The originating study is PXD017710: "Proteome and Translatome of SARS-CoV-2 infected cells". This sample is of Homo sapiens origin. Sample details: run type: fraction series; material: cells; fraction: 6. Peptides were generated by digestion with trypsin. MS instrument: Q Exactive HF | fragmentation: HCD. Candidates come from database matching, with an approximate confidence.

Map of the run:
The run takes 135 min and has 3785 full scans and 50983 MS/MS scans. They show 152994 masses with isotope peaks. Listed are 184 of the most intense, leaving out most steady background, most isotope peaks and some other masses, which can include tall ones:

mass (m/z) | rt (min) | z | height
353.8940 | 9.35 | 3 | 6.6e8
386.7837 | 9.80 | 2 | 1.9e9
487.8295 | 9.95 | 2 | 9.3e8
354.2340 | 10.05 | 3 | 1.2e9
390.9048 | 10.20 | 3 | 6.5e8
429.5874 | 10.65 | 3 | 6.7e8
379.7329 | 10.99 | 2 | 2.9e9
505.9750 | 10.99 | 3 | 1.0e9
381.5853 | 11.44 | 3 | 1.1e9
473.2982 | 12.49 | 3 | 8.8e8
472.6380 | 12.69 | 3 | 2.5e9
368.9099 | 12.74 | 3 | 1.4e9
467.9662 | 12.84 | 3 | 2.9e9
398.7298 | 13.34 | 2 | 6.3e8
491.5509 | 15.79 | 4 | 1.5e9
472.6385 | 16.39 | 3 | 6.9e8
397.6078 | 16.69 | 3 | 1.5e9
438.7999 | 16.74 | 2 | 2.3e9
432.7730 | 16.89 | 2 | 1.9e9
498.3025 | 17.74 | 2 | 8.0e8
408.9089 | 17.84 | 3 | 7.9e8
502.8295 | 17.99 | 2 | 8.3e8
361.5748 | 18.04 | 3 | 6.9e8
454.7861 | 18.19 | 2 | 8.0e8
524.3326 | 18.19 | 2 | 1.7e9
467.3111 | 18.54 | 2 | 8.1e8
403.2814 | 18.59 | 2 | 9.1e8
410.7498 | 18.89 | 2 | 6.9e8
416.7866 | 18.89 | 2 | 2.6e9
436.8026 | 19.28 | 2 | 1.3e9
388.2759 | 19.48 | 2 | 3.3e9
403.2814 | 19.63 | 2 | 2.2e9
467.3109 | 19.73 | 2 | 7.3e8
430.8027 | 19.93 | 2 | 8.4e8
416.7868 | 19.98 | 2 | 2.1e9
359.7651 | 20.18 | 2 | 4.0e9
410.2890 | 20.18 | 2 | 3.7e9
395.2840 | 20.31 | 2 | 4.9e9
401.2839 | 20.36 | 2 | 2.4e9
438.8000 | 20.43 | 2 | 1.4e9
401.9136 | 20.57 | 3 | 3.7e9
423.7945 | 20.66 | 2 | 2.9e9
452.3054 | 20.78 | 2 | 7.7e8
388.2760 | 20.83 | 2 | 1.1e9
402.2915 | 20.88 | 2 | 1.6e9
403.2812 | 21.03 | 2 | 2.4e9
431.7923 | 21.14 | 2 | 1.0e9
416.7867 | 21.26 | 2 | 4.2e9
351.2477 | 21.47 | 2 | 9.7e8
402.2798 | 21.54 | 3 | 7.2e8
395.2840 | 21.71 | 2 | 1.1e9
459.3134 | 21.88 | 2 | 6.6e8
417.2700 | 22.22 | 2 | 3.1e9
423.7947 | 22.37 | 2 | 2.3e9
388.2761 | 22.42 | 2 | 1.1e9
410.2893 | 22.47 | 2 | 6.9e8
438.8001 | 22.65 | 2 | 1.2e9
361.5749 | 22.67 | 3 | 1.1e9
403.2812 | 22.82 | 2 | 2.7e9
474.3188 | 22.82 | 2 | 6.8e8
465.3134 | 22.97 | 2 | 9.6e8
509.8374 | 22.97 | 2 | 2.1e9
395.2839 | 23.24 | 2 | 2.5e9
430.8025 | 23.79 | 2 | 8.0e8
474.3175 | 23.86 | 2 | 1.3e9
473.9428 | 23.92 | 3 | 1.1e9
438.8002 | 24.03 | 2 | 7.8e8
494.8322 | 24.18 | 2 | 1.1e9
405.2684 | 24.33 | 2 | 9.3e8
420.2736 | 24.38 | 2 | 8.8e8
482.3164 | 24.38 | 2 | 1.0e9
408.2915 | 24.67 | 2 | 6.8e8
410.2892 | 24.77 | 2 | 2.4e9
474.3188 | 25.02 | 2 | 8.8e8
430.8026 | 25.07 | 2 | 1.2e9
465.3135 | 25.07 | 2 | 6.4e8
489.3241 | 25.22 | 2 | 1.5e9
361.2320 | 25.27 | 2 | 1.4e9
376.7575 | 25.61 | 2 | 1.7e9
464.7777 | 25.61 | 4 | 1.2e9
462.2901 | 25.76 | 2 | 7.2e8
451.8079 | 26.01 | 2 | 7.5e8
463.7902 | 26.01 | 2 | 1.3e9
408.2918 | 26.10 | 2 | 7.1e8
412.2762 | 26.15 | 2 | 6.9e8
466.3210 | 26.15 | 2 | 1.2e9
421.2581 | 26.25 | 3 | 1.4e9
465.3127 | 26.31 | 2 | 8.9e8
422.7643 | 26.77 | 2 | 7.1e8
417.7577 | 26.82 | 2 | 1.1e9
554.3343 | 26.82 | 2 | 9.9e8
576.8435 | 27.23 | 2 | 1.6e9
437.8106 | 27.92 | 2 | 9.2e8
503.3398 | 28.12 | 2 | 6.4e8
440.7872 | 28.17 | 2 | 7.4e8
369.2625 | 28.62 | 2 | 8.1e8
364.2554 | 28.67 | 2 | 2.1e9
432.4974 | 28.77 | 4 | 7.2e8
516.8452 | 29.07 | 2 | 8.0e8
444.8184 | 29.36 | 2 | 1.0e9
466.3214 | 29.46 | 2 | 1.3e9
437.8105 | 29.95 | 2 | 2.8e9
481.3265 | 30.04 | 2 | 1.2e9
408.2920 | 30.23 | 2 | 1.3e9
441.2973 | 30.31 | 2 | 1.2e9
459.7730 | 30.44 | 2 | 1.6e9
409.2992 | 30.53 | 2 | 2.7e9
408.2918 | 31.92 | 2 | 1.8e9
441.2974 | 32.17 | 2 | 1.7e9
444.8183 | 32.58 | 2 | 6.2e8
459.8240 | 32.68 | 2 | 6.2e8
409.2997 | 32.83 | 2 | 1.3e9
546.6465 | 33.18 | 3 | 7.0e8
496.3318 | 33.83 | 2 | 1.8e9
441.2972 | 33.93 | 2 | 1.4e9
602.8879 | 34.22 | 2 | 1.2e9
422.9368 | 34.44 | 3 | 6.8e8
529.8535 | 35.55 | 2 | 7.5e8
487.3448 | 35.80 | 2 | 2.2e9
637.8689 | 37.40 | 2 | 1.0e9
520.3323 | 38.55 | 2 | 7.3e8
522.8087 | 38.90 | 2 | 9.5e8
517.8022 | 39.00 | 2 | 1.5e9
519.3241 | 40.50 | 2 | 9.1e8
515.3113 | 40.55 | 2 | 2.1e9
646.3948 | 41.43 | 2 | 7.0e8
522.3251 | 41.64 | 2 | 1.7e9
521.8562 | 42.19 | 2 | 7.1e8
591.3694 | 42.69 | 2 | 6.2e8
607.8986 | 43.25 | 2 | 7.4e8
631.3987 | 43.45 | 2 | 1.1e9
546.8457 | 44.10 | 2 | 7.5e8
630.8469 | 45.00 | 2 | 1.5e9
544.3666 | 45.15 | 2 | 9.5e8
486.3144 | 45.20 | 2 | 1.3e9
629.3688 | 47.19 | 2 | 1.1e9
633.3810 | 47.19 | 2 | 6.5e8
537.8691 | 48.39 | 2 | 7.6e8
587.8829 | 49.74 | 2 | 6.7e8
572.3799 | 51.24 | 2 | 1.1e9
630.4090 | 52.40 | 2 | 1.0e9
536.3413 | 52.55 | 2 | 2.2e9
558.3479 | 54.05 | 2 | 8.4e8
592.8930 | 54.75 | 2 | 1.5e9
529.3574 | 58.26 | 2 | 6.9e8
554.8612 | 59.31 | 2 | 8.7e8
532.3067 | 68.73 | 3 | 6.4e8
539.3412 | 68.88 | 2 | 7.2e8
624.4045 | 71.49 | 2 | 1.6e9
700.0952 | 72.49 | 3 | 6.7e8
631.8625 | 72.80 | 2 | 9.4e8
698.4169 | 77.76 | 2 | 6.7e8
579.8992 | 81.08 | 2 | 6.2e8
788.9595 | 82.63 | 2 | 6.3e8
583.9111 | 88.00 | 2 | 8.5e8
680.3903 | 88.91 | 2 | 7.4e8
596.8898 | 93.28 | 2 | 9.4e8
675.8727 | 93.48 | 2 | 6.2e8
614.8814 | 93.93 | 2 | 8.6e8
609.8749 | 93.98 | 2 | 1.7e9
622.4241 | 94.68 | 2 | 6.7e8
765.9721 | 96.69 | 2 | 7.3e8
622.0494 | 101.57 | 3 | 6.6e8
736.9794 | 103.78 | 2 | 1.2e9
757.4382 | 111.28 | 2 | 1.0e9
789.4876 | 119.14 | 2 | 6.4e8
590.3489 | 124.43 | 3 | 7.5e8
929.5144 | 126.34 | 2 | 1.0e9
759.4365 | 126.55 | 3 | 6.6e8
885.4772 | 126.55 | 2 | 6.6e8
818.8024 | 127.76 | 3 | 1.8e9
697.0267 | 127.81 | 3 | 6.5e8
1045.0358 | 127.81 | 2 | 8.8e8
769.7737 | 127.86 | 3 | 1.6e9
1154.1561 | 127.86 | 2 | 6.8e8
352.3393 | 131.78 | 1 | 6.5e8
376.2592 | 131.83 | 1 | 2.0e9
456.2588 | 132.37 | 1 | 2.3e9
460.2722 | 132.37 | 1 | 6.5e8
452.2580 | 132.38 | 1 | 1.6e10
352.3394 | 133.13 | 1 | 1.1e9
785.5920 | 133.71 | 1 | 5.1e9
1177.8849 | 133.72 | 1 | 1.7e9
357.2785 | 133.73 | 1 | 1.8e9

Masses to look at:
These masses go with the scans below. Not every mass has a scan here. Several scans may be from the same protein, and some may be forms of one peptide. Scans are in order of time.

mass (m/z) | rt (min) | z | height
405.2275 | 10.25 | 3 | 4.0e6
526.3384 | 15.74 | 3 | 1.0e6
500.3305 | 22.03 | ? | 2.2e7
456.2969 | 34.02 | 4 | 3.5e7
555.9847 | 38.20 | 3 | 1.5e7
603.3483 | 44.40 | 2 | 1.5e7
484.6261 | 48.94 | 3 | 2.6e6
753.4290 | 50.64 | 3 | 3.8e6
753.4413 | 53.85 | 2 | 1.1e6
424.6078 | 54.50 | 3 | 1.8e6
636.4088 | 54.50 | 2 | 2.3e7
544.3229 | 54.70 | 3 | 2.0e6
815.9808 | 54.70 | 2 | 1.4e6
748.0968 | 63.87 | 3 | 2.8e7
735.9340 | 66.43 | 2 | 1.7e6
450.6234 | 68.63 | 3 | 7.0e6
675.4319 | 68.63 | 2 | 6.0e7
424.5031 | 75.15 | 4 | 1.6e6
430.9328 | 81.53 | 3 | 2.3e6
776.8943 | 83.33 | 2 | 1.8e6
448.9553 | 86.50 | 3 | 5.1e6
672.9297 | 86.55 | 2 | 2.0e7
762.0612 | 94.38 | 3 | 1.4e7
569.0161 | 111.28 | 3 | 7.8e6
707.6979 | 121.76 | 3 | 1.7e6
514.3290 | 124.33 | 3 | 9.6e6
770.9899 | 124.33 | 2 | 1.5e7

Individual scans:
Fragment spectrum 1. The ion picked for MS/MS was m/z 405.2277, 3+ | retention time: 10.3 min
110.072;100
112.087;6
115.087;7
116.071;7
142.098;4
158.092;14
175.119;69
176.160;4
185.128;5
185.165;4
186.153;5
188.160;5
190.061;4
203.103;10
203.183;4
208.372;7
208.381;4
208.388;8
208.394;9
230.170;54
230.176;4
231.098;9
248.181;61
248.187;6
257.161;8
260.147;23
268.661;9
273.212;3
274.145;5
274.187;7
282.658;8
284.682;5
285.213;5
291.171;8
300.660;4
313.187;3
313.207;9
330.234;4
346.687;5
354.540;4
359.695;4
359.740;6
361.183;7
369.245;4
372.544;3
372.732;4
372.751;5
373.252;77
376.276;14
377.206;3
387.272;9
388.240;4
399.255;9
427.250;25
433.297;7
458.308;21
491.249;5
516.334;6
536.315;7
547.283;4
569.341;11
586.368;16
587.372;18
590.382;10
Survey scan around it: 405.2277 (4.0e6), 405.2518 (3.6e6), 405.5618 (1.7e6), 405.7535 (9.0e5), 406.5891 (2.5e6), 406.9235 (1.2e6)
Rank 1: [TMT6plex]-M[Oxidation]NHQALVR (confidence 0.99)
Fragment annotation:
- 175.119: y1+
- 274.187: y2+
- 387.272: y3+
- 458.308: y4+
- 586.368: y5+
- 377.206: b1+
- 491.249: b2+
- 158.092: y1-NH3+
- 257.161: y2-NH3+
- 569.341: y5-NH3+
- 427.250: b2-CH4SO+
- 313.187: int QAL
- 110.072: immonium H
- 112.087: immonium R-NH3
- 230.170: tag ion

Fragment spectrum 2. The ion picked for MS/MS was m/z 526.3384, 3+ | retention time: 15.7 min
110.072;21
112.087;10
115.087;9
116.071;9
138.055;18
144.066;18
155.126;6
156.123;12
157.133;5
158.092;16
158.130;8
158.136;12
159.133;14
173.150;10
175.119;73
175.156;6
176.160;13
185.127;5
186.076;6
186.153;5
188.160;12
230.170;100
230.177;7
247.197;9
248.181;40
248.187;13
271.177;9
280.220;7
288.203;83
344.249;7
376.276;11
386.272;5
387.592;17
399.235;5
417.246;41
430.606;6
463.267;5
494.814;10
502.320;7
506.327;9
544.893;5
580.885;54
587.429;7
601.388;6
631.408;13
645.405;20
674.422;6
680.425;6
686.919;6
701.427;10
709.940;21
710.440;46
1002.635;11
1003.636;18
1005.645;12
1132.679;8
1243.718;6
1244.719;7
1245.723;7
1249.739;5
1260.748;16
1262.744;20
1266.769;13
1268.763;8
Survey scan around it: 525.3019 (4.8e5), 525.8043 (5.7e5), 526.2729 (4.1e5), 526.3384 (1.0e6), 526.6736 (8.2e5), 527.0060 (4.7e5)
Rank 1: [TMT6plex]-K[TMT6plex]K[TMT6plex]TDELR (confidence 0.90)
Fragment annotation:
- 175.119: y1+
- 288.203: y2+
- 417.246: y3+
- 587.429: b1+
- 580.885: b4++
- 645.405: b5++
- 158.092: y1-NH3+
- 271.177: y2-NH3+
- 399.235: y3-H2O+
- 112.087: immonium R-NH3
- 230.170: tag ion

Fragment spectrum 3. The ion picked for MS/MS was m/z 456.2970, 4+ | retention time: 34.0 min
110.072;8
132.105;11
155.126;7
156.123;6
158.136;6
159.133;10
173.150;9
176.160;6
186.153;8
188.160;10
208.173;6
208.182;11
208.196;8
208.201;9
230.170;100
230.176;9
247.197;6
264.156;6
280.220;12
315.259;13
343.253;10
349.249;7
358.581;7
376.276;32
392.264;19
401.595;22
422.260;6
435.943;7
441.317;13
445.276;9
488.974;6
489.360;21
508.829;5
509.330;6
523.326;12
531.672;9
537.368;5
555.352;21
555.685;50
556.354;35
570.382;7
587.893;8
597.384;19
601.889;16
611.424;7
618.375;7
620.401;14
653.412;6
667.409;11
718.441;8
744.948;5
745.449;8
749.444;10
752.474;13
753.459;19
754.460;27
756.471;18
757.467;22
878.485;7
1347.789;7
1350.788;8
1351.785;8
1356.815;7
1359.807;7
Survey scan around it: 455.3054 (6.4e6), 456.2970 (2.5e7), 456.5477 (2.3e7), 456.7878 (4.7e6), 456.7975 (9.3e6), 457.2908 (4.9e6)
Rank 1: [TMT6plex]-K[TMT6plex]K[TMT6plex]EEMLK[TMT6plex] (confidence 0.75); alternatively [TMT6plex]-K[TMT6plex]EK[TMT6plex]EMLK[TMT6plex] (confidence 0.20)
Fragment annotation for the leading candidate:
- 376.276: y1+
- 489.360: y2+
- 620.401: y3+
- 749.444: y4+
- 878.485: y5+
- 618.375: y6++
- 537.368: b3++
- 358.581: b3+++
- 601.889: b4++
- 401.595: b4+++
- 667.409: b5++
- 445.276: b5+++
- 230.170: tag ion

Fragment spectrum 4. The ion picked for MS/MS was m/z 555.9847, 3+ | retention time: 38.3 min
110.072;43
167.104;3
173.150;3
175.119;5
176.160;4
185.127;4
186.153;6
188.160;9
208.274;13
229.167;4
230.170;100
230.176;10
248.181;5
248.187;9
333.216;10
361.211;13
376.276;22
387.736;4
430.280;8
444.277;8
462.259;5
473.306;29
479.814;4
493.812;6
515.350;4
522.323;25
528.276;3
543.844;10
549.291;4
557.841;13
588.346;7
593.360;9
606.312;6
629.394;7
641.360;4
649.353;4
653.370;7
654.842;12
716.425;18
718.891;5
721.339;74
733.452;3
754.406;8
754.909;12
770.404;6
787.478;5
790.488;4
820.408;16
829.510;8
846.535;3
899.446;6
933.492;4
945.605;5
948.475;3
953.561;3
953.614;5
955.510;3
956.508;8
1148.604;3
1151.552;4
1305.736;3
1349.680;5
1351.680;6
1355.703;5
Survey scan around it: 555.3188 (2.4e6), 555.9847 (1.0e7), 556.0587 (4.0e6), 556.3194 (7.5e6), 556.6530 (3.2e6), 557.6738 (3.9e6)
Rank 1: [TMT6plex]-MTSGDVLSNRK[TMT6plex] (confidence 0.99)
Fragment annotation:
- 376.276: y1+
- 733.452: y4+
- 846.535: y5+
- 945.605: y6+
- 473.306: y6++
- 1305.736: y10+
- 653.370: y10++
- 361.211: b1+
- 462.259: b2+
- 549.291: b3+
- 606.312: b4+
- 721.339: b5+
- 820.408: b6+
- 933.492: b7+
- 515.350: y2-NH3+
- 629.394: y3-NH3+
- 716.425: y4-NH3+
- 829.510: y5-NH3+
- 333.216: a1+
- 230.170: tag ion

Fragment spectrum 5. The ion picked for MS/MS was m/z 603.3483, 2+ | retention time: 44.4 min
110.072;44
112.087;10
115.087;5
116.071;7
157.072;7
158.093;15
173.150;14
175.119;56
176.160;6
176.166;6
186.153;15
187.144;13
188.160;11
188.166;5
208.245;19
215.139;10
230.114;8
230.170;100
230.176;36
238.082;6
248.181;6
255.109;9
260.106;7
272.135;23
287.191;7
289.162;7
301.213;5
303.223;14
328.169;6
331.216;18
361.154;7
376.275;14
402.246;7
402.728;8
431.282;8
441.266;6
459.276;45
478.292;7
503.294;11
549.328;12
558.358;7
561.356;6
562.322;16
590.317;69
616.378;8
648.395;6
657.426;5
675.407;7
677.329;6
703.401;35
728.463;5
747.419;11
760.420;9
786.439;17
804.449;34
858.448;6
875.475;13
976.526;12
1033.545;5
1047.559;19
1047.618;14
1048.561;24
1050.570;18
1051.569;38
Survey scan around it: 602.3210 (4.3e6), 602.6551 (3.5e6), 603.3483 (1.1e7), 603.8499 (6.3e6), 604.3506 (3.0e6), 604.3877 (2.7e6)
Rank 1: [TMT6plex]-TQMITINR (confidence 0.99)
Fragment annotation:
- 175.119: y1+
- 289.162: y2+
- 402.246: y3+
- 503.294: y4+
- 616.378: y5+
- 747.419: y6+
- 875.475: y7+
- 331.216: b1+
- 459.276: b2+
- 590.317: b3+
- 703.401: b4+
- 804.449: b5+
- 158.093: y1-NH3+
- 272.135: y2-NH3+
- 858.448: y7-NH3+
- 441.266: b2-H2O+
- 786.439: b5-H2O+
- 303.223: a1+
- 431.282: a2+
- 562.322: a3+
- 675.407: a4+
- 187.144: int IT-CO
- 215.139: int IT
- 260.106: int QM
- 112.087: immonium R-NH3
- 230.170: tag ion

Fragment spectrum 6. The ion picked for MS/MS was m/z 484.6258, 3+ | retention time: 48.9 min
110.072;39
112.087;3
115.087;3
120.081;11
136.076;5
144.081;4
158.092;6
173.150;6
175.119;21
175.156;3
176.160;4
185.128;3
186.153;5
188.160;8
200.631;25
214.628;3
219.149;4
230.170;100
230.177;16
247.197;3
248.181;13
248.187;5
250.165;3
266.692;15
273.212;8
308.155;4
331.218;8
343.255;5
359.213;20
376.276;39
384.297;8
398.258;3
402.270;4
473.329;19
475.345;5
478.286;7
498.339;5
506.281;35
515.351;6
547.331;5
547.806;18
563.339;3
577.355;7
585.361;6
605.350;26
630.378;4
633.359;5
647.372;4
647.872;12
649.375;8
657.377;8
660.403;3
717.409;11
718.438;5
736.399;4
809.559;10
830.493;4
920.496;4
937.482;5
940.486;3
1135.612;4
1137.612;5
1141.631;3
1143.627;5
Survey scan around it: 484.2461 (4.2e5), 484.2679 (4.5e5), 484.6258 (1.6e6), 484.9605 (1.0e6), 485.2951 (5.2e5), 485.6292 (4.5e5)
Rank 1: [TMT6plex]-EFVISDRK[TMT6plex] (confidence 0.99)
Fragment annotation:
- 376.276: y1+
- 266.692: y2++
- 547.331: y7++
- 359.213: b1+
- 506.281: b2+
- 605.350: b3+
- 718.438: b4+
- 920.496: b6+
- 515.351: y2-NH3+
- 630.378: y3-NH3+
- 717.409: y4-NH3+
- 830.493: y5-NH3+
- 331.218: a1+
- 478.286: a2+
- 577.355: a3+
- 112.087: immonium R-NH3
- 120.081: immonium F
- 230.170: tag ion

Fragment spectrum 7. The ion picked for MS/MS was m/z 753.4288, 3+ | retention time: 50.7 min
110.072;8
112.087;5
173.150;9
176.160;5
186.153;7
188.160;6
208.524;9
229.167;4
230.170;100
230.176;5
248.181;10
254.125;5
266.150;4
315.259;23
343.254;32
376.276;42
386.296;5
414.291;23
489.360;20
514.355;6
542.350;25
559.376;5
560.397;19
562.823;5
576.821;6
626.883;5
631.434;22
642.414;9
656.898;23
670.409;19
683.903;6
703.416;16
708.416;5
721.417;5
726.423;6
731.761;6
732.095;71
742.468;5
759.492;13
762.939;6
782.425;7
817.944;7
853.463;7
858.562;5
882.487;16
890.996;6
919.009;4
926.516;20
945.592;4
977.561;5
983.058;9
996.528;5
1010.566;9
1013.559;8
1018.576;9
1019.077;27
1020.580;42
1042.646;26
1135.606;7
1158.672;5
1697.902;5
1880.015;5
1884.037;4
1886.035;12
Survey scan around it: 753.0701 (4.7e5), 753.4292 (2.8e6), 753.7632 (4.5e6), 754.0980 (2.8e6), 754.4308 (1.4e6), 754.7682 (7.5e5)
Rank 1: [TMT6plex]-LAQQM[Oxidation]ENRPSVQAALK[TMT6plex] (confidence 0.99)
Fragment annotation:
- 376.276: y1+
- 489.360: y2+
- 560.397: y3+
- 631.434: y4+
- 759.492: y5+
- 858.562: y6+
- 945.592: y7+
- 1042.646: y8+
- 656.898: y10++
- 721.417: y11++
- 343.254: b1+
- 414.291: b2+
- 542.350: b3+
- 670.409: b4+
- 742.468: y5-NH3+
- 882.487: b6-CH4SO+
- 996.528: b7-CH4SO+
- 315.259: a1+
- 386.296: a2+
- 514.355: a3+
- 642.414: a4+
- 732.095: precursor-CH4SO+++
- 112.087: immonium R-NH3
- 230.170: tag ion

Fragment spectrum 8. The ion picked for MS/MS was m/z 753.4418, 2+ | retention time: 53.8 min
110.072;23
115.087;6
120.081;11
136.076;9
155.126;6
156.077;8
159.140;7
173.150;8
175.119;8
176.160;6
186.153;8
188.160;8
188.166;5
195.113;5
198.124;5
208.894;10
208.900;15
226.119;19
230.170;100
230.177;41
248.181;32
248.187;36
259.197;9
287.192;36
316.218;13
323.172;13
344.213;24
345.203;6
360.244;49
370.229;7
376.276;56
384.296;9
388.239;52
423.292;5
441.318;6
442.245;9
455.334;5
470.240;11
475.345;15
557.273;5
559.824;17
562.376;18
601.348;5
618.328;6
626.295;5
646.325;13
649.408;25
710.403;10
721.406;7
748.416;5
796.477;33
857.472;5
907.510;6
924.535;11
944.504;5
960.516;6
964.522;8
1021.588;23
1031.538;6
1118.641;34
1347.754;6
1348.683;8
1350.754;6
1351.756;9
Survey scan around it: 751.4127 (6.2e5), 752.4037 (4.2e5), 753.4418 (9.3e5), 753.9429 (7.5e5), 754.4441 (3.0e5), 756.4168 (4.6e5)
Rank 1: [TMT6plex]-GTPPQFSSVK[TMT6plex] (confidence 0.99)
Fragment annotation:
- 376.276: y1+
- 475.345: y2+
- 562.376: y3+
- 649.408: y4+
- 796.477: y5+
- 924.535: y6+
- 1021.588: y7+
- 1118.641: y8+
- 559.824: y8++
- 287.192: b1+
- 388.239: b2+
- 710.403: b5+
- 857.472: b6+
- 944.504: b7+
- 1031.538: b8+
- 907.510: y6-NH3+
- 601.348: y9-H2O++
- 370.229: b2-H2O+
- 259.197: a1+
- 360.244: a2+
- 195.113: int PP
- 198.124: int PQ-CO
- 226.119: int PQ
- 323.172: int PPQ
- 470.240: int PPQF
- 557.273: int PPQFS
- 120.081: immonium F
- 230.170: tag ion

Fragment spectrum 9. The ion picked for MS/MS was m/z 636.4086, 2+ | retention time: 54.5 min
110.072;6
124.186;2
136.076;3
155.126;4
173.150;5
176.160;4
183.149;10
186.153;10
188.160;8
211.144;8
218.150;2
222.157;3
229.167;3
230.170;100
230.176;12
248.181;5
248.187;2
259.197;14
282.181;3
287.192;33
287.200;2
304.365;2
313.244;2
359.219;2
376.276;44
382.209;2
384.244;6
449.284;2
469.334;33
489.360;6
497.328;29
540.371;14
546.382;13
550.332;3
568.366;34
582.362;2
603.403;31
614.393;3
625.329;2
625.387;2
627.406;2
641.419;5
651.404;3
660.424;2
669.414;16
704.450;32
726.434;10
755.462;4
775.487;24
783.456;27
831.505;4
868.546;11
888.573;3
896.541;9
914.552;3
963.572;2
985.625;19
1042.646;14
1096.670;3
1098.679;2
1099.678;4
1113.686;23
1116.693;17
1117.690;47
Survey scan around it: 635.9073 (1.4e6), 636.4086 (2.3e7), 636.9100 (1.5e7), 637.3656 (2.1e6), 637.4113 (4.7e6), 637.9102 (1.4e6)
Rank 1: [TMT6plex]-GPLATGGIK[TMT6plex] (confidence 0.99)
Fragment annotation:
- 376.276: y1+
- 489.360: y2+
- 546.382: y3+
- 603.403: y4+
- 704.450: y5+
- 775.487: y6+
- 888.573: y7+
- 985.625: y8+
- 287.192: b1+
- 384.244: b2+
- 497.328: b3+
- 568.366: b4+
- 669.414: b5+
- 726.434: b6+
- 783.456: b7+
- 896.541: b8+
- 651.404: b5-H2O+
- 259.197: a1+
- 469.334: a3+
- 540.371: a4+
- 641.419: a5+
- 755.462: a7+
- 868.546: a8+
- 627.406: precursor-H2O++
- 183.149: int PL-CO
- 211.144: int PL
- 282.181: int PLA
- 230.170: tag ion

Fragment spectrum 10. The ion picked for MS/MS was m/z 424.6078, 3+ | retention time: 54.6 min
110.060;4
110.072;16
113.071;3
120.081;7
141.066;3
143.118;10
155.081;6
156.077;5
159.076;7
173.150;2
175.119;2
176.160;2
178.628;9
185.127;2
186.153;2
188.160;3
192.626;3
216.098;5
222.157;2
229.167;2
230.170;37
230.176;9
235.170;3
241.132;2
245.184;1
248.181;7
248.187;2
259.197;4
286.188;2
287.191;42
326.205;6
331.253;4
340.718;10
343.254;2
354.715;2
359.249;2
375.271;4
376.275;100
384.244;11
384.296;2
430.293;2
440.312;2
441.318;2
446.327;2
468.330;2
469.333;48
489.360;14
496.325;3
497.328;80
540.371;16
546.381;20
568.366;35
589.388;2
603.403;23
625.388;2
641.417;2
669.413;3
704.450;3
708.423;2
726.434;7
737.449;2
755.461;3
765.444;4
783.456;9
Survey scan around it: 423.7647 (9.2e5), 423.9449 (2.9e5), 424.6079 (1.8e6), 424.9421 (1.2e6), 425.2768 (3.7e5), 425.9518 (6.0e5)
The same neutral mass as scan 9, at another charge and at about the same time. Recurring here: scan 9's b5+, b6+, b7+, y1+, y2+, y3+, y4+ and y5+.
Rank 1: [TMT6plex]-GPLATGGIK[TMT6plex] (confidence 0.99)
Fragment annotation:
- 376.275: y1+
- 489.360: y2+
- 245.184: y2++
- 546.381: y3+
- 603.403: y4+
- 704.450: y5+
- 287.191: b1+
- 384.244: b2+
- 497.328: b3+
- 568.366: b4+
- 669.413: b5+
- 726.434: b6+
- 783.456: b7+
- 359.249: y1-NH3+
- 708.423: b6-H2O+
- 765.444: b7-H2O+
- 259.197: a1+
- 469.333: a3+
- 540.371: a4+
- 641.417: a5+
- 755.461: a7+
- 141.066: int TG-H2O
- 159.076: int TG
- 185.127: int LA
- 216.098: int TGG
- 230.170: tag ion

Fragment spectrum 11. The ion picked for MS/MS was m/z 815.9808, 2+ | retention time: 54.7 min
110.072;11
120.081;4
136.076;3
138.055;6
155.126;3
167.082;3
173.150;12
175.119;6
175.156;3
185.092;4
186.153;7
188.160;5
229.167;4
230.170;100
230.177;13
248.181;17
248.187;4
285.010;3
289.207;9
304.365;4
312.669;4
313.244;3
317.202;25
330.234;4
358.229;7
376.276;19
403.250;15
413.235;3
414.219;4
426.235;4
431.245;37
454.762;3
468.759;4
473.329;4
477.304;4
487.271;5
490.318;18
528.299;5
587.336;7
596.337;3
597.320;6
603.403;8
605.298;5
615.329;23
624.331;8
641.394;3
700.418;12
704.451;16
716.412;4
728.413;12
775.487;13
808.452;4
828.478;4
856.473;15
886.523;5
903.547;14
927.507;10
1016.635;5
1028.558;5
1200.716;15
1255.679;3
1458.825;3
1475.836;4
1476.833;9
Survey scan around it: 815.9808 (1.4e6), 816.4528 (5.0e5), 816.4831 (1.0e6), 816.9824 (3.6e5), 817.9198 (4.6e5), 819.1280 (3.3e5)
Rank 1: [TMT6plex]-SNPSIQATLNK[TMT6plex] (confidence 0.99)
Fragment annotation:
- 376.276: y1+
- 490.318: y2+
- 603.403: y3+
- 704.451: y4+
- 775.487: y5+
- 903.547: y6+
- 1016.635: y7+
- 1200.716: y9+
- 317.202: b1+
- 431.245: b2+
- 528.299: b3+
- 615.329: b4+
- 728.413: b5+
- 856.473: b6+
- 927.507: b7+
- 1028.558: b8+
- 1255.679: b10+
- 886.523: y6-NH3+
- 413.235: b2-H2O+
- 414.219: b2-NH3+
- 597.320: b4-H2O+
- 289.207: a1+
- 403.250: a2+
- 587.336: a4+
- 700.418: a5+
- 828.478: a6+
- 167.082: int PS-H2O
- 185.092: int PS
- 426.235: int PSIQ
- 230.170: tag ion

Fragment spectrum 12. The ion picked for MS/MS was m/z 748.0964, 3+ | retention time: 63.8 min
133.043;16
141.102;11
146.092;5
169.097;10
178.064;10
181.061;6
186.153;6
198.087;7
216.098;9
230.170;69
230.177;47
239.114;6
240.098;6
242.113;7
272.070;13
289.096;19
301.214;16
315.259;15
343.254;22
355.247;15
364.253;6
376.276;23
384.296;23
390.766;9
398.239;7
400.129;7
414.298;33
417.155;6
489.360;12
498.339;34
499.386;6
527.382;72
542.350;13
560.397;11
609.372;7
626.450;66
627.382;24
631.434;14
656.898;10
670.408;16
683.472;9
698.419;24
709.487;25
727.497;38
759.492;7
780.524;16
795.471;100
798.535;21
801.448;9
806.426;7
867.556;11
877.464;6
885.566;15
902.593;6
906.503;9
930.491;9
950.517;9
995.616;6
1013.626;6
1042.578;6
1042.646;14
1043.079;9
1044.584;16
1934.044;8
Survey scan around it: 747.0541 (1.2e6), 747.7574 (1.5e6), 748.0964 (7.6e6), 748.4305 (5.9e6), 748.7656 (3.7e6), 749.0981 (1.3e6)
Relative to scan 7, this peptide measures about 16.00 Da lighter. Shared peaks include scan 7's b4+, y1+, y2+, y3+, y4+, y5+, y8+ and y10++.
Rank 1: [TMT6plex]-LAQQMENRPSVQAALK[TMT6plex] (confidence 0.99)
Fragment annotation:
- 376.276: y1+
- 489.360: y2+
- 560.397: y3+
- 631.434: y4+
- 759.492: y5+
- 1042.646: y8+
- 656.898: y10++
- 950.517: y15++
- 343.254: b1+
- 542.350: b3+
- 670.408: b4+
- 801.448: b5+
- 930.491: b6+
- 806.426: b12++
- 877.464: b14++
- 315.259: a1+
- 230.170: tag ion

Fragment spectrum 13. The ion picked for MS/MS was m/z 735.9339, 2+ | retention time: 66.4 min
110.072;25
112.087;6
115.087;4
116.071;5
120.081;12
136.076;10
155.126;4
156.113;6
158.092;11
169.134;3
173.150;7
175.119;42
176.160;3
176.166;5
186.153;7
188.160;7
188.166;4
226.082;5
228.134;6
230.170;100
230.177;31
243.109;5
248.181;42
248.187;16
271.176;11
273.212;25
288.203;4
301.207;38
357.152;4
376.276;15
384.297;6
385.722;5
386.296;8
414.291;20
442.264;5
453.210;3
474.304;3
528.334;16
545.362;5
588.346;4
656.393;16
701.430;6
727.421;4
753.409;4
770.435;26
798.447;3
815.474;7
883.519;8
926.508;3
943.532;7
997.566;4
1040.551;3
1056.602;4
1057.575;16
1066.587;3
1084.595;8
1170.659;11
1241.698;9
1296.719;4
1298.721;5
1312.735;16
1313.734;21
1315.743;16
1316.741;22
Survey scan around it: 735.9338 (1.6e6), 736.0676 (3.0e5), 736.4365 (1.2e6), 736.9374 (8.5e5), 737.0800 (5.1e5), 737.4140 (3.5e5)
Rank 1: [TMT6plex]-AINQNLNSVLR (confidence 0.99)
Fragment annotation:
- 175.119: y1+
- 288.203: y2+
- 474.304: y4+
- 588.346: y5+
- 701.430: y6+
- 815.474: y7+
- 943.532: y8+
- 1057.575: y9+
- 1170.659: y10+
- 301.207: b1+
- 414.291: b2+
- 528.334: b3+
- 656.393: b4+
- 770.435: b5+
- 883.519: b6+
- 997.566: b7+
- 1084.595: b8+
- 158.092: y1-NH3+
- 271.176: y2-NH3+
- 798.447: y7-NH3+
- 926.508: y8-NH3+
- 1040.551: y9-NH3+
- 753.409: b5-NH3+
- 1066.587: b8-H2O+
- 273.212: a1+
- 386.296: a2+
- 1056.602: a8+
- 727.421: precursor-NH3++
- 228.134: int IN
- 243.109: int NQ
- 357.152: int NQN
- 112.087: immonium R-NH3
- 230.170: tag ion

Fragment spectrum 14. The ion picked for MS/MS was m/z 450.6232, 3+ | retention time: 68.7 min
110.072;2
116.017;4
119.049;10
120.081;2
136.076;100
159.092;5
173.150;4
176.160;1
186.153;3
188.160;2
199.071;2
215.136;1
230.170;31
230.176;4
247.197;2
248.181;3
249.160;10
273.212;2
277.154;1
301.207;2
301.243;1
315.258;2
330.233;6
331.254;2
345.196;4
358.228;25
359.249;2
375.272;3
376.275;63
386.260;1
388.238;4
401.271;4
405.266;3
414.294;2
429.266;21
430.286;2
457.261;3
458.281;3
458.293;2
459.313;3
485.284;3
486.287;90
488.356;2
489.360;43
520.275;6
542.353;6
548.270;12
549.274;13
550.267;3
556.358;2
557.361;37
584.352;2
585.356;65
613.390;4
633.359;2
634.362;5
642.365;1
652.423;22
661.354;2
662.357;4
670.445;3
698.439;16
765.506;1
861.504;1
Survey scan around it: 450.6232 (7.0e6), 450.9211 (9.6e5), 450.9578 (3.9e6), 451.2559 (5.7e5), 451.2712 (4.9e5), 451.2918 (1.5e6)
Rank 1: [TMT6plex]-QAGVIYLK[TMT6plex] (confidence 0.99)
Fragment annotation:
- 376.275: y1+
- 489.360: y2+
- 652.423: y3+
- 765.506: y4+
- 358.228: b1+
- 429.266: b2+
- 486.287: b3+
- 585.356: b4+
- 698.439: b5+
- 861.504: b6+
- 359.249: y1-NH3+
- 330.233: a1+
- 401.271: a2+
- 458.293: a3+
- 557.361: a4+
- 670.445: a5+
- 249.160: int IY-CO
- 277.154: int IY
- 136.076: immonium Y
- 230.170: tag ion

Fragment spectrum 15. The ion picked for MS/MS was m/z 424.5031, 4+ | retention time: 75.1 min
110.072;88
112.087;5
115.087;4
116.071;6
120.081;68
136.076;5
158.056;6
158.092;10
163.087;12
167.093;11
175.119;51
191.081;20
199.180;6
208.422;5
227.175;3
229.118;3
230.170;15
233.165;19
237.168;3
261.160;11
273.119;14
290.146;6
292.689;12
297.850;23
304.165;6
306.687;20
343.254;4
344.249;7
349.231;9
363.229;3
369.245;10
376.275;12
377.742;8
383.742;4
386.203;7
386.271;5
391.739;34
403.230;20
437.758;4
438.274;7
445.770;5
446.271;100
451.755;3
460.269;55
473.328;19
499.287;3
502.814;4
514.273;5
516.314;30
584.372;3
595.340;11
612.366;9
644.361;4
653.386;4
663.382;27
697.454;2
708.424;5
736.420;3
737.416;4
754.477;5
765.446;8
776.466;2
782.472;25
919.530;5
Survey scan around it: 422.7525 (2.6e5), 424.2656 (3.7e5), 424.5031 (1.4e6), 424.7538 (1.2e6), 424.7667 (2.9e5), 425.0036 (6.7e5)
Rank 1: [TMT6plex]-RPEIGHIFLLDR (confidence 0.99)
Fragment annotation:
- 175.119: y1+
- 290.146: y2+
- 403.230: y3+
- 516.314: y4+
- 663.382: y5+
- 776.466: y6+
- 386.271: b1+
- 612.366: b3+
- 306.687: b3++
- 363.229: b4++
- 782.472: b5+
- 391.739: b5++
- 919.530: b6+
- 460.269: b6++
- 158.092: y1-NH3+
- 273.119: y2-NH3+
- 386.203: y3-NH3+
- 499.287: y4-NH3+
- 595.340: b3-NH3+
- 708.424: b4-NH3+
- 765.446: b5-NH3+
- 451.755: b6-NH3++
- 584.372: a3+
- 754.477: a5+
- 199.180: int LL-CO
- 227.175: int LL
- 229.118: int LD
- 233.165: int IF-CO
- 261.160: int IF
- 110.072: immonium H
- 112.087: immonium R-NH3
- 120.081: immonium F
- 230.170: tag ion

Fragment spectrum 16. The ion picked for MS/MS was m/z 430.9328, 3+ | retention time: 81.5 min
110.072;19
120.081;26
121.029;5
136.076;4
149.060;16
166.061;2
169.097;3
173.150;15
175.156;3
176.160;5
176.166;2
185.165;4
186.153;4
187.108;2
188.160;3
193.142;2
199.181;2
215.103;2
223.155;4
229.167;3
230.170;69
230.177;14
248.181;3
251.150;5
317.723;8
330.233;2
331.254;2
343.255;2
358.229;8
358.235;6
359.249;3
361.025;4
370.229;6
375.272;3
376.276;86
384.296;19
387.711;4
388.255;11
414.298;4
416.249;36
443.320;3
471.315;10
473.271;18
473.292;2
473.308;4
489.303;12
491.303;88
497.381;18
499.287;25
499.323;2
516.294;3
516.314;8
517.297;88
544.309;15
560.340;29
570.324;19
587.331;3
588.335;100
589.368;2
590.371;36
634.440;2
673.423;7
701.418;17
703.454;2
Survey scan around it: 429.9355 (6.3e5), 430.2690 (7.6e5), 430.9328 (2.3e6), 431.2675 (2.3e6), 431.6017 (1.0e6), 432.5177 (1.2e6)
Rank 1: [TMT6plex]-WTAIVDK[TMT6plex] (confidence 0.99)
Fragment annotation:
- 376.276: y1+
- 491.303: y2+
- 590.371: y3+
- 703.454: y4+
- 416.249: b1+
- 517.297: b2+
- 588.335: b3+
- 701.418: b4+
- 359.249: y1-NH3+
- 473.292: y2-H2O+
- 499.287: b2-H2O+
- 570.324: b3-H2O+
- 388.255: a1+
- 489.303: a2+
- 560.340: a3+
- 673.423: a4+
- 187.108: int VD-CO
- 215.103: int VD
- 230.170: tag ion

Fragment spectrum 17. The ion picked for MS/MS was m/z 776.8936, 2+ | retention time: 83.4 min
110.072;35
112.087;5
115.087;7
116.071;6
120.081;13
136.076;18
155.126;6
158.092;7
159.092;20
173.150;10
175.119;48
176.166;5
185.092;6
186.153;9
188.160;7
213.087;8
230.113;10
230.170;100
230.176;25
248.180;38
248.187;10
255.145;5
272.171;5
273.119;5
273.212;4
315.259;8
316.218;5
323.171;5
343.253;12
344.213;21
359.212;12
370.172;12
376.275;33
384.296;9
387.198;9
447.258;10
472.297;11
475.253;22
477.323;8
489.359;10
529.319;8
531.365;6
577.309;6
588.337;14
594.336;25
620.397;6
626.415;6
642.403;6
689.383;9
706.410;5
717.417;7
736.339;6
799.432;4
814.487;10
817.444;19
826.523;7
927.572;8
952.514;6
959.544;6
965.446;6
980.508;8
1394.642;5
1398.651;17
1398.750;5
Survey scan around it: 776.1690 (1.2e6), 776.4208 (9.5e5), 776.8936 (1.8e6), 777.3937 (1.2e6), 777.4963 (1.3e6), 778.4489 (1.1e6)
Rank 1: [TMT6plex]-NMITQYWPDR (confidence 0.99)
Fragment annotation:
- 175.119: y1+
- 387.198: y3+
- 736.339: y5+
- 965.446: y7+
- 344.213: b1+
- 475.253: b2+
- 588.337: b3+
- 689.383: b4+
- 817.444: b5+
- 980.508: b6+
- 158.092: y1-NH3+
- 273.119: y2-NH3+
- 370.172: y3-NH3+
- 799.432: b5-H2O+
- 316.218: a1+
- 447.258: a2+
- 952.514: a6+
- 112.087: immonium R-NH3
- 136.076: immonium Y
- 159.092: immonium W
- 230.170: tag ion
Probably co-isolated: [TMT6plex]-ELGITALHIK[TMT6plex]/2 at m/z 777.00, with y1+ 376.275, b2+ 472.297, y2+ 489.359, b3+ 529.319, y3+ 626.415, b4+ 642.403, b6+ 814.487, b7+ 927.572

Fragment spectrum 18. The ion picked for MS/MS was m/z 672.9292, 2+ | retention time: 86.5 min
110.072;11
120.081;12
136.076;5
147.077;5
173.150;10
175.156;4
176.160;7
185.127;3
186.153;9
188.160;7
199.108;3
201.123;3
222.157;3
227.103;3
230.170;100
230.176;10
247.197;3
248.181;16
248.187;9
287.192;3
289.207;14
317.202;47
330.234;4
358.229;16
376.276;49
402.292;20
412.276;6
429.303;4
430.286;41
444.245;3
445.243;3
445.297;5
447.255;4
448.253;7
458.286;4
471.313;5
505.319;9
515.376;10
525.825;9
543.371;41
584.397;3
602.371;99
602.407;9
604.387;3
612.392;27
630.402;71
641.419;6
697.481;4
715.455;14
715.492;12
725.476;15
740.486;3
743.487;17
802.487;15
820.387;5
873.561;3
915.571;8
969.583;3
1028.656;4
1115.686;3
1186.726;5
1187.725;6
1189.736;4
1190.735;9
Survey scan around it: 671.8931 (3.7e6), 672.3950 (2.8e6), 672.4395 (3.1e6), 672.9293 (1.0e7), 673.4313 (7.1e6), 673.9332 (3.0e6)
Rank 1: [TMT6plex]-SLLSLPEK[TMT6plex] (confidence 0.99)
Fragment annotation:
- 376.276: y1+
- 505.319: y2+
- 602.371: y3+
- 715.455: y4+
- 358.229: y4++
- 802.487: y5+
- 915.571: y6+
- 458.286: y6++
- 1028.656: y7+
- 317.202: b1+
- 430.286: b2+
- 543.371: b3+
- 630.402: b4+
- 743.487: b5+
- 969.583: b7+
- 412.276: b2-H2O+
- 612.392: b4-H2O+
- 725.476: b5-H2O+
- 289.207: a1+
- 402.292: a2+
- 515.376: a3+
- 602.407: a4+
- 715.492: a5+
- 199.108: int PE-CO
- 201.123: int LS
- 227.103: int PE
- 230.170: tag ion
Probably co-isolated: [TMT6plex]-QILGVIDK[TMT6plex]/2 at m/z 672.44, with b2+ 471.313, b3+ 584.397, y3+ 604.387, b4+ 641.419, b5+ 740.486, y6+ 873.561

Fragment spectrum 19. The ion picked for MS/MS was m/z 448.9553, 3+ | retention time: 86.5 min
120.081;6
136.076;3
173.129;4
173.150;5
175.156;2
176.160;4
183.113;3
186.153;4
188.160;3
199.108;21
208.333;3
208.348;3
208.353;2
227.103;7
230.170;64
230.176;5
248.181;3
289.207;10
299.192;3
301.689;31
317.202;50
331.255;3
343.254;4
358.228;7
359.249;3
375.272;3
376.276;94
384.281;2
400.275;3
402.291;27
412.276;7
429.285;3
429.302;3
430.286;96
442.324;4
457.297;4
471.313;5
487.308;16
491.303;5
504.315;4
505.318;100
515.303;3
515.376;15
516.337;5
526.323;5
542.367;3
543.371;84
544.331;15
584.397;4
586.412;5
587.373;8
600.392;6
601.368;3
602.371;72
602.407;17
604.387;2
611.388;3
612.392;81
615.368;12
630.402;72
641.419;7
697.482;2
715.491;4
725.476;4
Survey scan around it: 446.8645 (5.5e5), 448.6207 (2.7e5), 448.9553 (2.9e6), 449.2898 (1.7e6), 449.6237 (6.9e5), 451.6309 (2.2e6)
Same neutral mass as scan 18, at another charge and at about the same time. Recurring here: scan 18's b1+, b2+, b3+, b4+, y1+, y2+, y3+ and y4++.
Rank 1: [TMT6plex]-SLLSLPEK[TMT6plex] (confidence 0.99)
Fragment annotation:
- 376.276: y1+
- 505.318: y2+
- 602.371: y3+
- 301.689: y3++
- 358.228: y4++
- 317.202: b1+
- 430.286: b2+
- 543.371: b3+
- 630.402: b4+
- 359.249: y1-NH3+
- 487.308: y2-H2O+
- 412.276: b2-H2O+
- 612.392: b4-H2O+
- 725.476: b5-H2O+
- 289.207: a1+
- 402.291: a2+
- 515.376: a3+
- 602.407: a4+
- 199.108: int PE-CO
- 227.103: int PE
- 230.170: tag ion

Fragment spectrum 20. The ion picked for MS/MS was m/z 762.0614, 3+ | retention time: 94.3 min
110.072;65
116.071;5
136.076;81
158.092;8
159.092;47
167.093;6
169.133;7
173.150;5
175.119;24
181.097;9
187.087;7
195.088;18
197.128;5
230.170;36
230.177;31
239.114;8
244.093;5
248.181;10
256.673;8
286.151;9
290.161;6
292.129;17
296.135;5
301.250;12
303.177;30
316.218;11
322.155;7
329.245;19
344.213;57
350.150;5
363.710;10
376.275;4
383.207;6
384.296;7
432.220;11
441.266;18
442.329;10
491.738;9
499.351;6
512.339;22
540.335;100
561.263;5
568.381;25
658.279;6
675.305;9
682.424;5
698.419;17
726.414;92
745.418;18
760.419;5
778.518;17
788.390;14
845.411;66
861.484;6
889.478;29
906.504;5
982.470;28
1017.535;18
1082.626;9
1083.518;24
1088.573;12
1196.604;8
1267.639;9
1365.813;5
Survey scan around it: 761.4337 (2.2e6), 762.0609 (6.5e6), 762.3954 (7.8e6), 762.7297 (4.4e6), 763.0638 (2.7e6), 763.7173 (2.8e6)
Rank 1: [TMT6plex]-NPVWYQALTHGLNEEQR (confidence 0.99)
Fragment annotation:
- 175.119: y1+
- 303.177: y2+
- 432.220: y3+
- 561.263: y4+
- 675.305: y5+
- 788.390: y6+
- 845.411: y7+
- 982.470: y8+
- 491.738: y8++
- 1083.518: y9+
- 1196.604: y10+
- 1267.639: y11+
- 344.213: b1+
- 441.266: b2+
- 540.335: b3+
- 726.414: b4+
- 889.478: b5+
- 1017.535: b6+
- 1088.573: b7+
- 158.092: y1-NH3+
- 286.151: y2-NH3+
- 658.279: y5-NH3+
- 316.218: a1+
- 512.339: a3+
- 698.419: a4+
- 861.484: a5+
- 167.093: int HG-CO
- 169.133: int PV-CO
- 195.088: int HG
- 197.128: int PV
- 239.114: int TH
- 244.093: int NE
- 292.129: int YQ
- 296.135: int THG
- 322.155: int WY-CO
- 350.150: int WY
- 383.207: int PVW
- 110.072: immonium H
- 136.076: immonium Y
- 159.092: immonium W
- 230.170: tag ion

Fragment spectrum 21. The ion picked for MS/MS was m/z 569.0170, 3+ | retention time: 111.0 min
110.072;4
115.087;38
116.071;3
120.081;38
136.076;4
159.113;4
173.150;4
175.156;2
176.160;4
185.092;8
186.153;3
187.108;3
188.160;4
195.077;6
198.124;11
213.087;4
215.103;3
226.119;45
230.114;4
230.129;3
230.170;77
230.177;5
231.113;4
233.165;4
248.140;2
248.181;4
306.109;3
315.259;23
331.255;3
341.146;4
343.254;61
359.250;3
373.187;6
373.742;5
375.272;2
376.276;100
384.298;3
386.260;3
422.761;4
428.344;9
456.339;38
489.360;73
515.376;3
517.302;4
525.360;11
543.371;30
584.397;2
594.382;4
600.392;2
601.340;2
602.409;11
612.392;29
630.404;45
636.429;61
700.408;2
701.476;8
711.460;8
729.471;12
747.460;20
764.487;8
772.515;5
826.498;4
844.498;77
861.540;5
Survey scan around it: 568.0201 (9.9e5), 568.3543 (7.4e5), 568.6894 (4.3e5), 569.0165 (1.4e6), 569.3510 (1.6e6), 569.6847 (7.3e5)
Rank 1: [TMT6plex]-LISSVDPQFLK[TMT6plex] (confidence 0.99)
Fragment annotation:
- 376.276: y1+
- 489.360: y2+
- 636.429: y3+
- 764.487: y4+
- 861.540: y5+
- 343.254: b1+
- 456.339: b2+
- 543.371: b3+
- 630.404: b4+
- 729.471: b5+
- 844.498: b6+
- 359.250: y1-NH3+
- 747.460: y4-NH3+
- 422.761: y5-NH3++
- 525.360: b3-H2O+
- 612.392: b4-H2O+
- 711.460: b5-H2O+
- 315.259: a1+
- 428.344: a2+
- 515.376: a3+
- 602.409: a4+
- 701.476: a5+
- 159.113: int SV-CO
- 185.092: int DP-CO
- 187.108: int SV
- 198.124: int PQ-CO
- 213.087: int DP
- 215.103: int VD
- 226.119: int PQ
- 341.146: int DPQ
- 373.187: int PQF
- 120.081: immonium F
- 230.170: tag ion

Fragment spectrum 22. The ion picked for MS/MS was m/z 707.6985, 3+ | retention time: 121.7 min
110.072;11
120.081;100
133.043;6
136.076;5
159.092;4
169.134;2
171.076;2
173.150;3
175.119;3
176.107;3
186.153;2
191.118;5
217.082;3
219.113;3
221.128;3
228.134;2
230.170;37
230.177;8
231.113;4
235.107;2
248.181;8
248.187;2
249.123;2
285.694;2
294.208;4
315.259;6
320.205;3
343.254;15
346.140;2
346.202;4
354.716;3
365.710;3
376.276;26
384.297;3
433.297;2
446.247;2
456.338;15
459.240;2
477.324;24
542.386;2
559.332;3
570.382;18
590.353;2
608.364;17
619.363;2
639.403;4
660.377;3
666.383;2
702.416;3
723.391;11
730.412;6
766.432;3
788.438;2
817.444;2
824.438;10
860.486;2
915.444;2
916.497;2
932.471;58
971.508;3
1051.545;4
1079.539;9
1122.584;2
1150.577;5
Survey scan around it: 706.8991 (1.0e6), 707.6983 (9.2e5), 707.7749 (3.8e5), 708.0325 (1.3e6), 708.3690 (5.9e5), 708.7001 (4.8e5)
Rank 1: [TMT6plex]-LLNC[Carbamidomethyl]SDFAFTDMTK[TMT6plex] (confidence 0.99)
Fragment annotation:
- 376.276: y1+
- 477.324: y2+
- 608.364: y3+
- 723.391: y4+
- 824.438: y5+
- 971.508: y6+
- 343.254: b1+
- 456.338: b2+
- 570.382: b3+
- 730.412: b4+
- 817.444: b5+
- 932.471: b6+
- 1079.539: b7+
- 1150.577: b8+
- 590.353: y3-H2O+
- 915.444: b6-NH3+
- 315.259: a1+
- 542.386: a3+
- 702.416: a4+
- 1051.545: a7+
- 1122.584: a8+
- 191.118: int FA-CO
- 217.082: int TD
- 219.113: int FA
- 221.128: int FT-CO
- 228.134: int LN
- 231.113: int FT-H2O
- 249.123: int FT
- 120.081: immonium F
- 133.043: immonium C(cam)
- 230.170: tag ion

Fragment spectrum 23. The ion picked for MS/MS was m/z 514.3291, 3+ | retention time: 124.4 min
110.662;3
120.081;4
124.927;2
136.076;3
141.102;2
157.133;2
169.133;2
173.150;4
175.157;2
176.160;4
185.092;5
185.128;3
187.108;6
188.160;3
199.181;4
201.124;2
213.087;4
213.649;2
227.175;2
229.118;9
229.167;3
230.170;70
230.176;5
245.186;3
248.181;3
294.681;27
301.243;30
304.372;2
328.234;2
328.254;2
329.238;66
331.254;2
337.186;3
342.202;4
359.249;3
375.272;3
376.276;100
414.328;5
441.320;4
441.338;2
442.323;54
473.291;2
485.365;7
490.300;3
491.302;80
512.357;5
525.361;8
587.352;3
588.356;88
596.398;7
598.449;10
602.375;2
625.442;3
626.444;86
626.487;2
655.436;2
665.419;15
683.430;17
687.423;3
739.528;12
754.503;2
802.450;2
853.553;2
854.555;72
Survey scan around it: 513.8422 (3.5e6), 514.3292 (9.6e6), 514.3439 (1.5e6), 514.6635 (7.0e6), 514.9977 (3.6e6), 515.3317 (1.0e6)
Rank 1: [TMT6plex]-VLALLDVPDK[TMT6plex] (confidence 0.99)
Fragment annotation:
- 376.276: y1+
- 491.302: y2+
- 588.356: y3+
- 294.681: y3++
- 687.423: y4+
- 802.450: y5+
- 329.238: b1+
- 442.323: b2+
- 626.444: b4+
- 739.528: b5+
- 854.555: b6+
- 359.249: y1-NH3+
- 473.291: y2-H2O+
- 301.243: a1+
- 414.328: a2+
- 485.365: a3+
- 598.449: a4+
- 157.133: int LA-CO
- 185.092: int PD-CO
- 185.128: int LA
- 199.181: int LL-CO
- 201.124: int LD-CO
- 213.087: int PD
- 227.175: int LL
- 229.118: int LD
- 342.202: int LLD
- 230.170: tag ion

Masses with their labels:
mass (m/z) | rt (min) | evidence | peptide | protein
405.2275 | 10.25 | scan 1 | [TMT6plex]-M[Oxidation]NHQALVR | BPNT2
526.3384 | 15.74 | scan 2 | [TMT6plex]-K[TMT6plex]K[TMT6plex]TDELR | DEK
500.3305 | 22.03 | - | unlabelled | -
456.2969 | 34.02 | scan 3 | [TMT6plex]-K[TMT6plex]K[TMT6plex]EEMLK[TMT6plex] (uncertain) | DEK, if the peptide is right
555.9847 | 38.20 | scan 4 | [TMT6plex]-MTSGDVLSNRK[TMT6plex] | BPNT2
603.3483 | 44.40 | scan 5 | [TMT6plex]-TQMITINR | CCAR1
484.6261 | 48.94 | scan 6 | [TMT6plex]-EFVISDRK[TMT6plex] | COTL1
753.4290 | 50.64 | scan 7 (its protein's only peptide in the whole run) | [TMT6plex]-LAQQM[Oxidation]ENRPSVQAALK[TMT6plex] | CHTOP (rests on one peptide)
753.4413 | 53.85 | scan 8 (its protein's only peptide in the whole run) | [TMT6plex]-GTPPQFSSVK[TMT6plex] | FAT1 (rests on one peptide)
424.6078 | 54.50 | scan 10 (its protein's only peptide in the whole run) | [TMT6plex]-GPLATGGIK[TMT6plex] | TMA7B (or a close relative) (rests on one peptide)
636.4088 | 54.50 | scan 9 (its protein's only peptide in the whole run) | [TMT6plex]-GPLATGGIK[TMT6plex] | TMA7B (or a close relative) (rests on one peptide)
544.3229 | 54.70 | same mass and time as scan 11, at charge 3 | [TMT6plex]-SNPSIQATLNK[TMT6plex] | CRTC3
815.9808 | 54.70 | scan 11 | [TMT6plex]-SNPSIQATLNK[TMT6plex] | CRTC3
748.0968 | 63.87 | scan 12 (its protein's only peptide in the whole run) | [TMT6plex]-LAQQMENRPSVQAALK[TMT6plex] | CHTOP (rests on one peptide)
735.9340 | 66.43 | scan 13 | [TMT6plex]-AINQNLNSVLR | KIDINS220
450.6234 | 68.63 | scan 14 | [TMT6plex]-QAGVIYLK[TMT6plex] | IPO7
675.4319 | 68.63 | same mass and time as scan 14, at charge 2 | [TMT6plex]-QAGVIYLK[TMT6plex] | IPO7
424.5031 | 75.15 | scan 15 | [TMT6plex]-RPEIGHIFLLDR | VPS33B
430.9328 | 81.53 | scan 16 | [TMT6plex]-WTAIVDK[TMT6plex] | IPO7
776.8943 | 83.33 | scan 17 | [TMT6plex]-NMITQYWPDR | IPO7
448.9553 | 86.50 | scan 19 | [TMT6plex]-SLLSLPEK[TMT6plex] | CCAR1
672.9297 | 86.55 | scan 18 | [TMT6plex]-SLLSLPEK[TMT6plex] | CCAR1
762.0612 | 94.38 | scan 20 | [TMT6plex]-NPVWYQALTHGLNEEQR | IPO7
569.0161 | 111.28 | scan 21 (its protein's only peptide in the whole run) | [TMT6plex]-LISSVDPQFLK[TMT6plex] | PBDC1 (rests on one peptide)
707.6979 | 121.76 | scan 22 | [TMT6plex]-LLNC[Carbamidomethyl]SDFAFTDMTK[TMT6plex] | VPS33B
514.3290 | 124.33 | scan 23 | [TMT6plex]-VLALLDVPDK[TMT6plex] | BPNT2
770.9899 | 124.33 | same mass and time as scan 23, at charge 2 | [TMT6plex]-VLALLDVPDK[TMT6plex] | BPNT2

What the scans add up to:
- Scans 1, 4 and 23: 3 peptides of Golgi-resident adenosine 3',5'-bisphosphate 3'-phosphatase (BPNT2, Q9NX62). These scans cover residues 106-116, 273-282 and 341-348 of its 359 residues.
- Scans 5, 18 and 19: 2 peptides of Cell division cycle and apoptosis regulator protein 1 (CCAR1, Q8IX12). These scans cover residues 789-796 and 916-923 of its 1150 residues.
- Scans 14, 16, 17 and 20: 4 peptides of Importin-7 (IPO7, O95373). These scans cover residues 54-71, 126-132 and 973-989 of its 1038 residues.
- Scans 15 and 22: 2 peptides of Vacuolar protein sorting-associated protein 33B (VPS33B, Q9H267). These scans cover residues 222-233 and 543-556 of its 617 residues.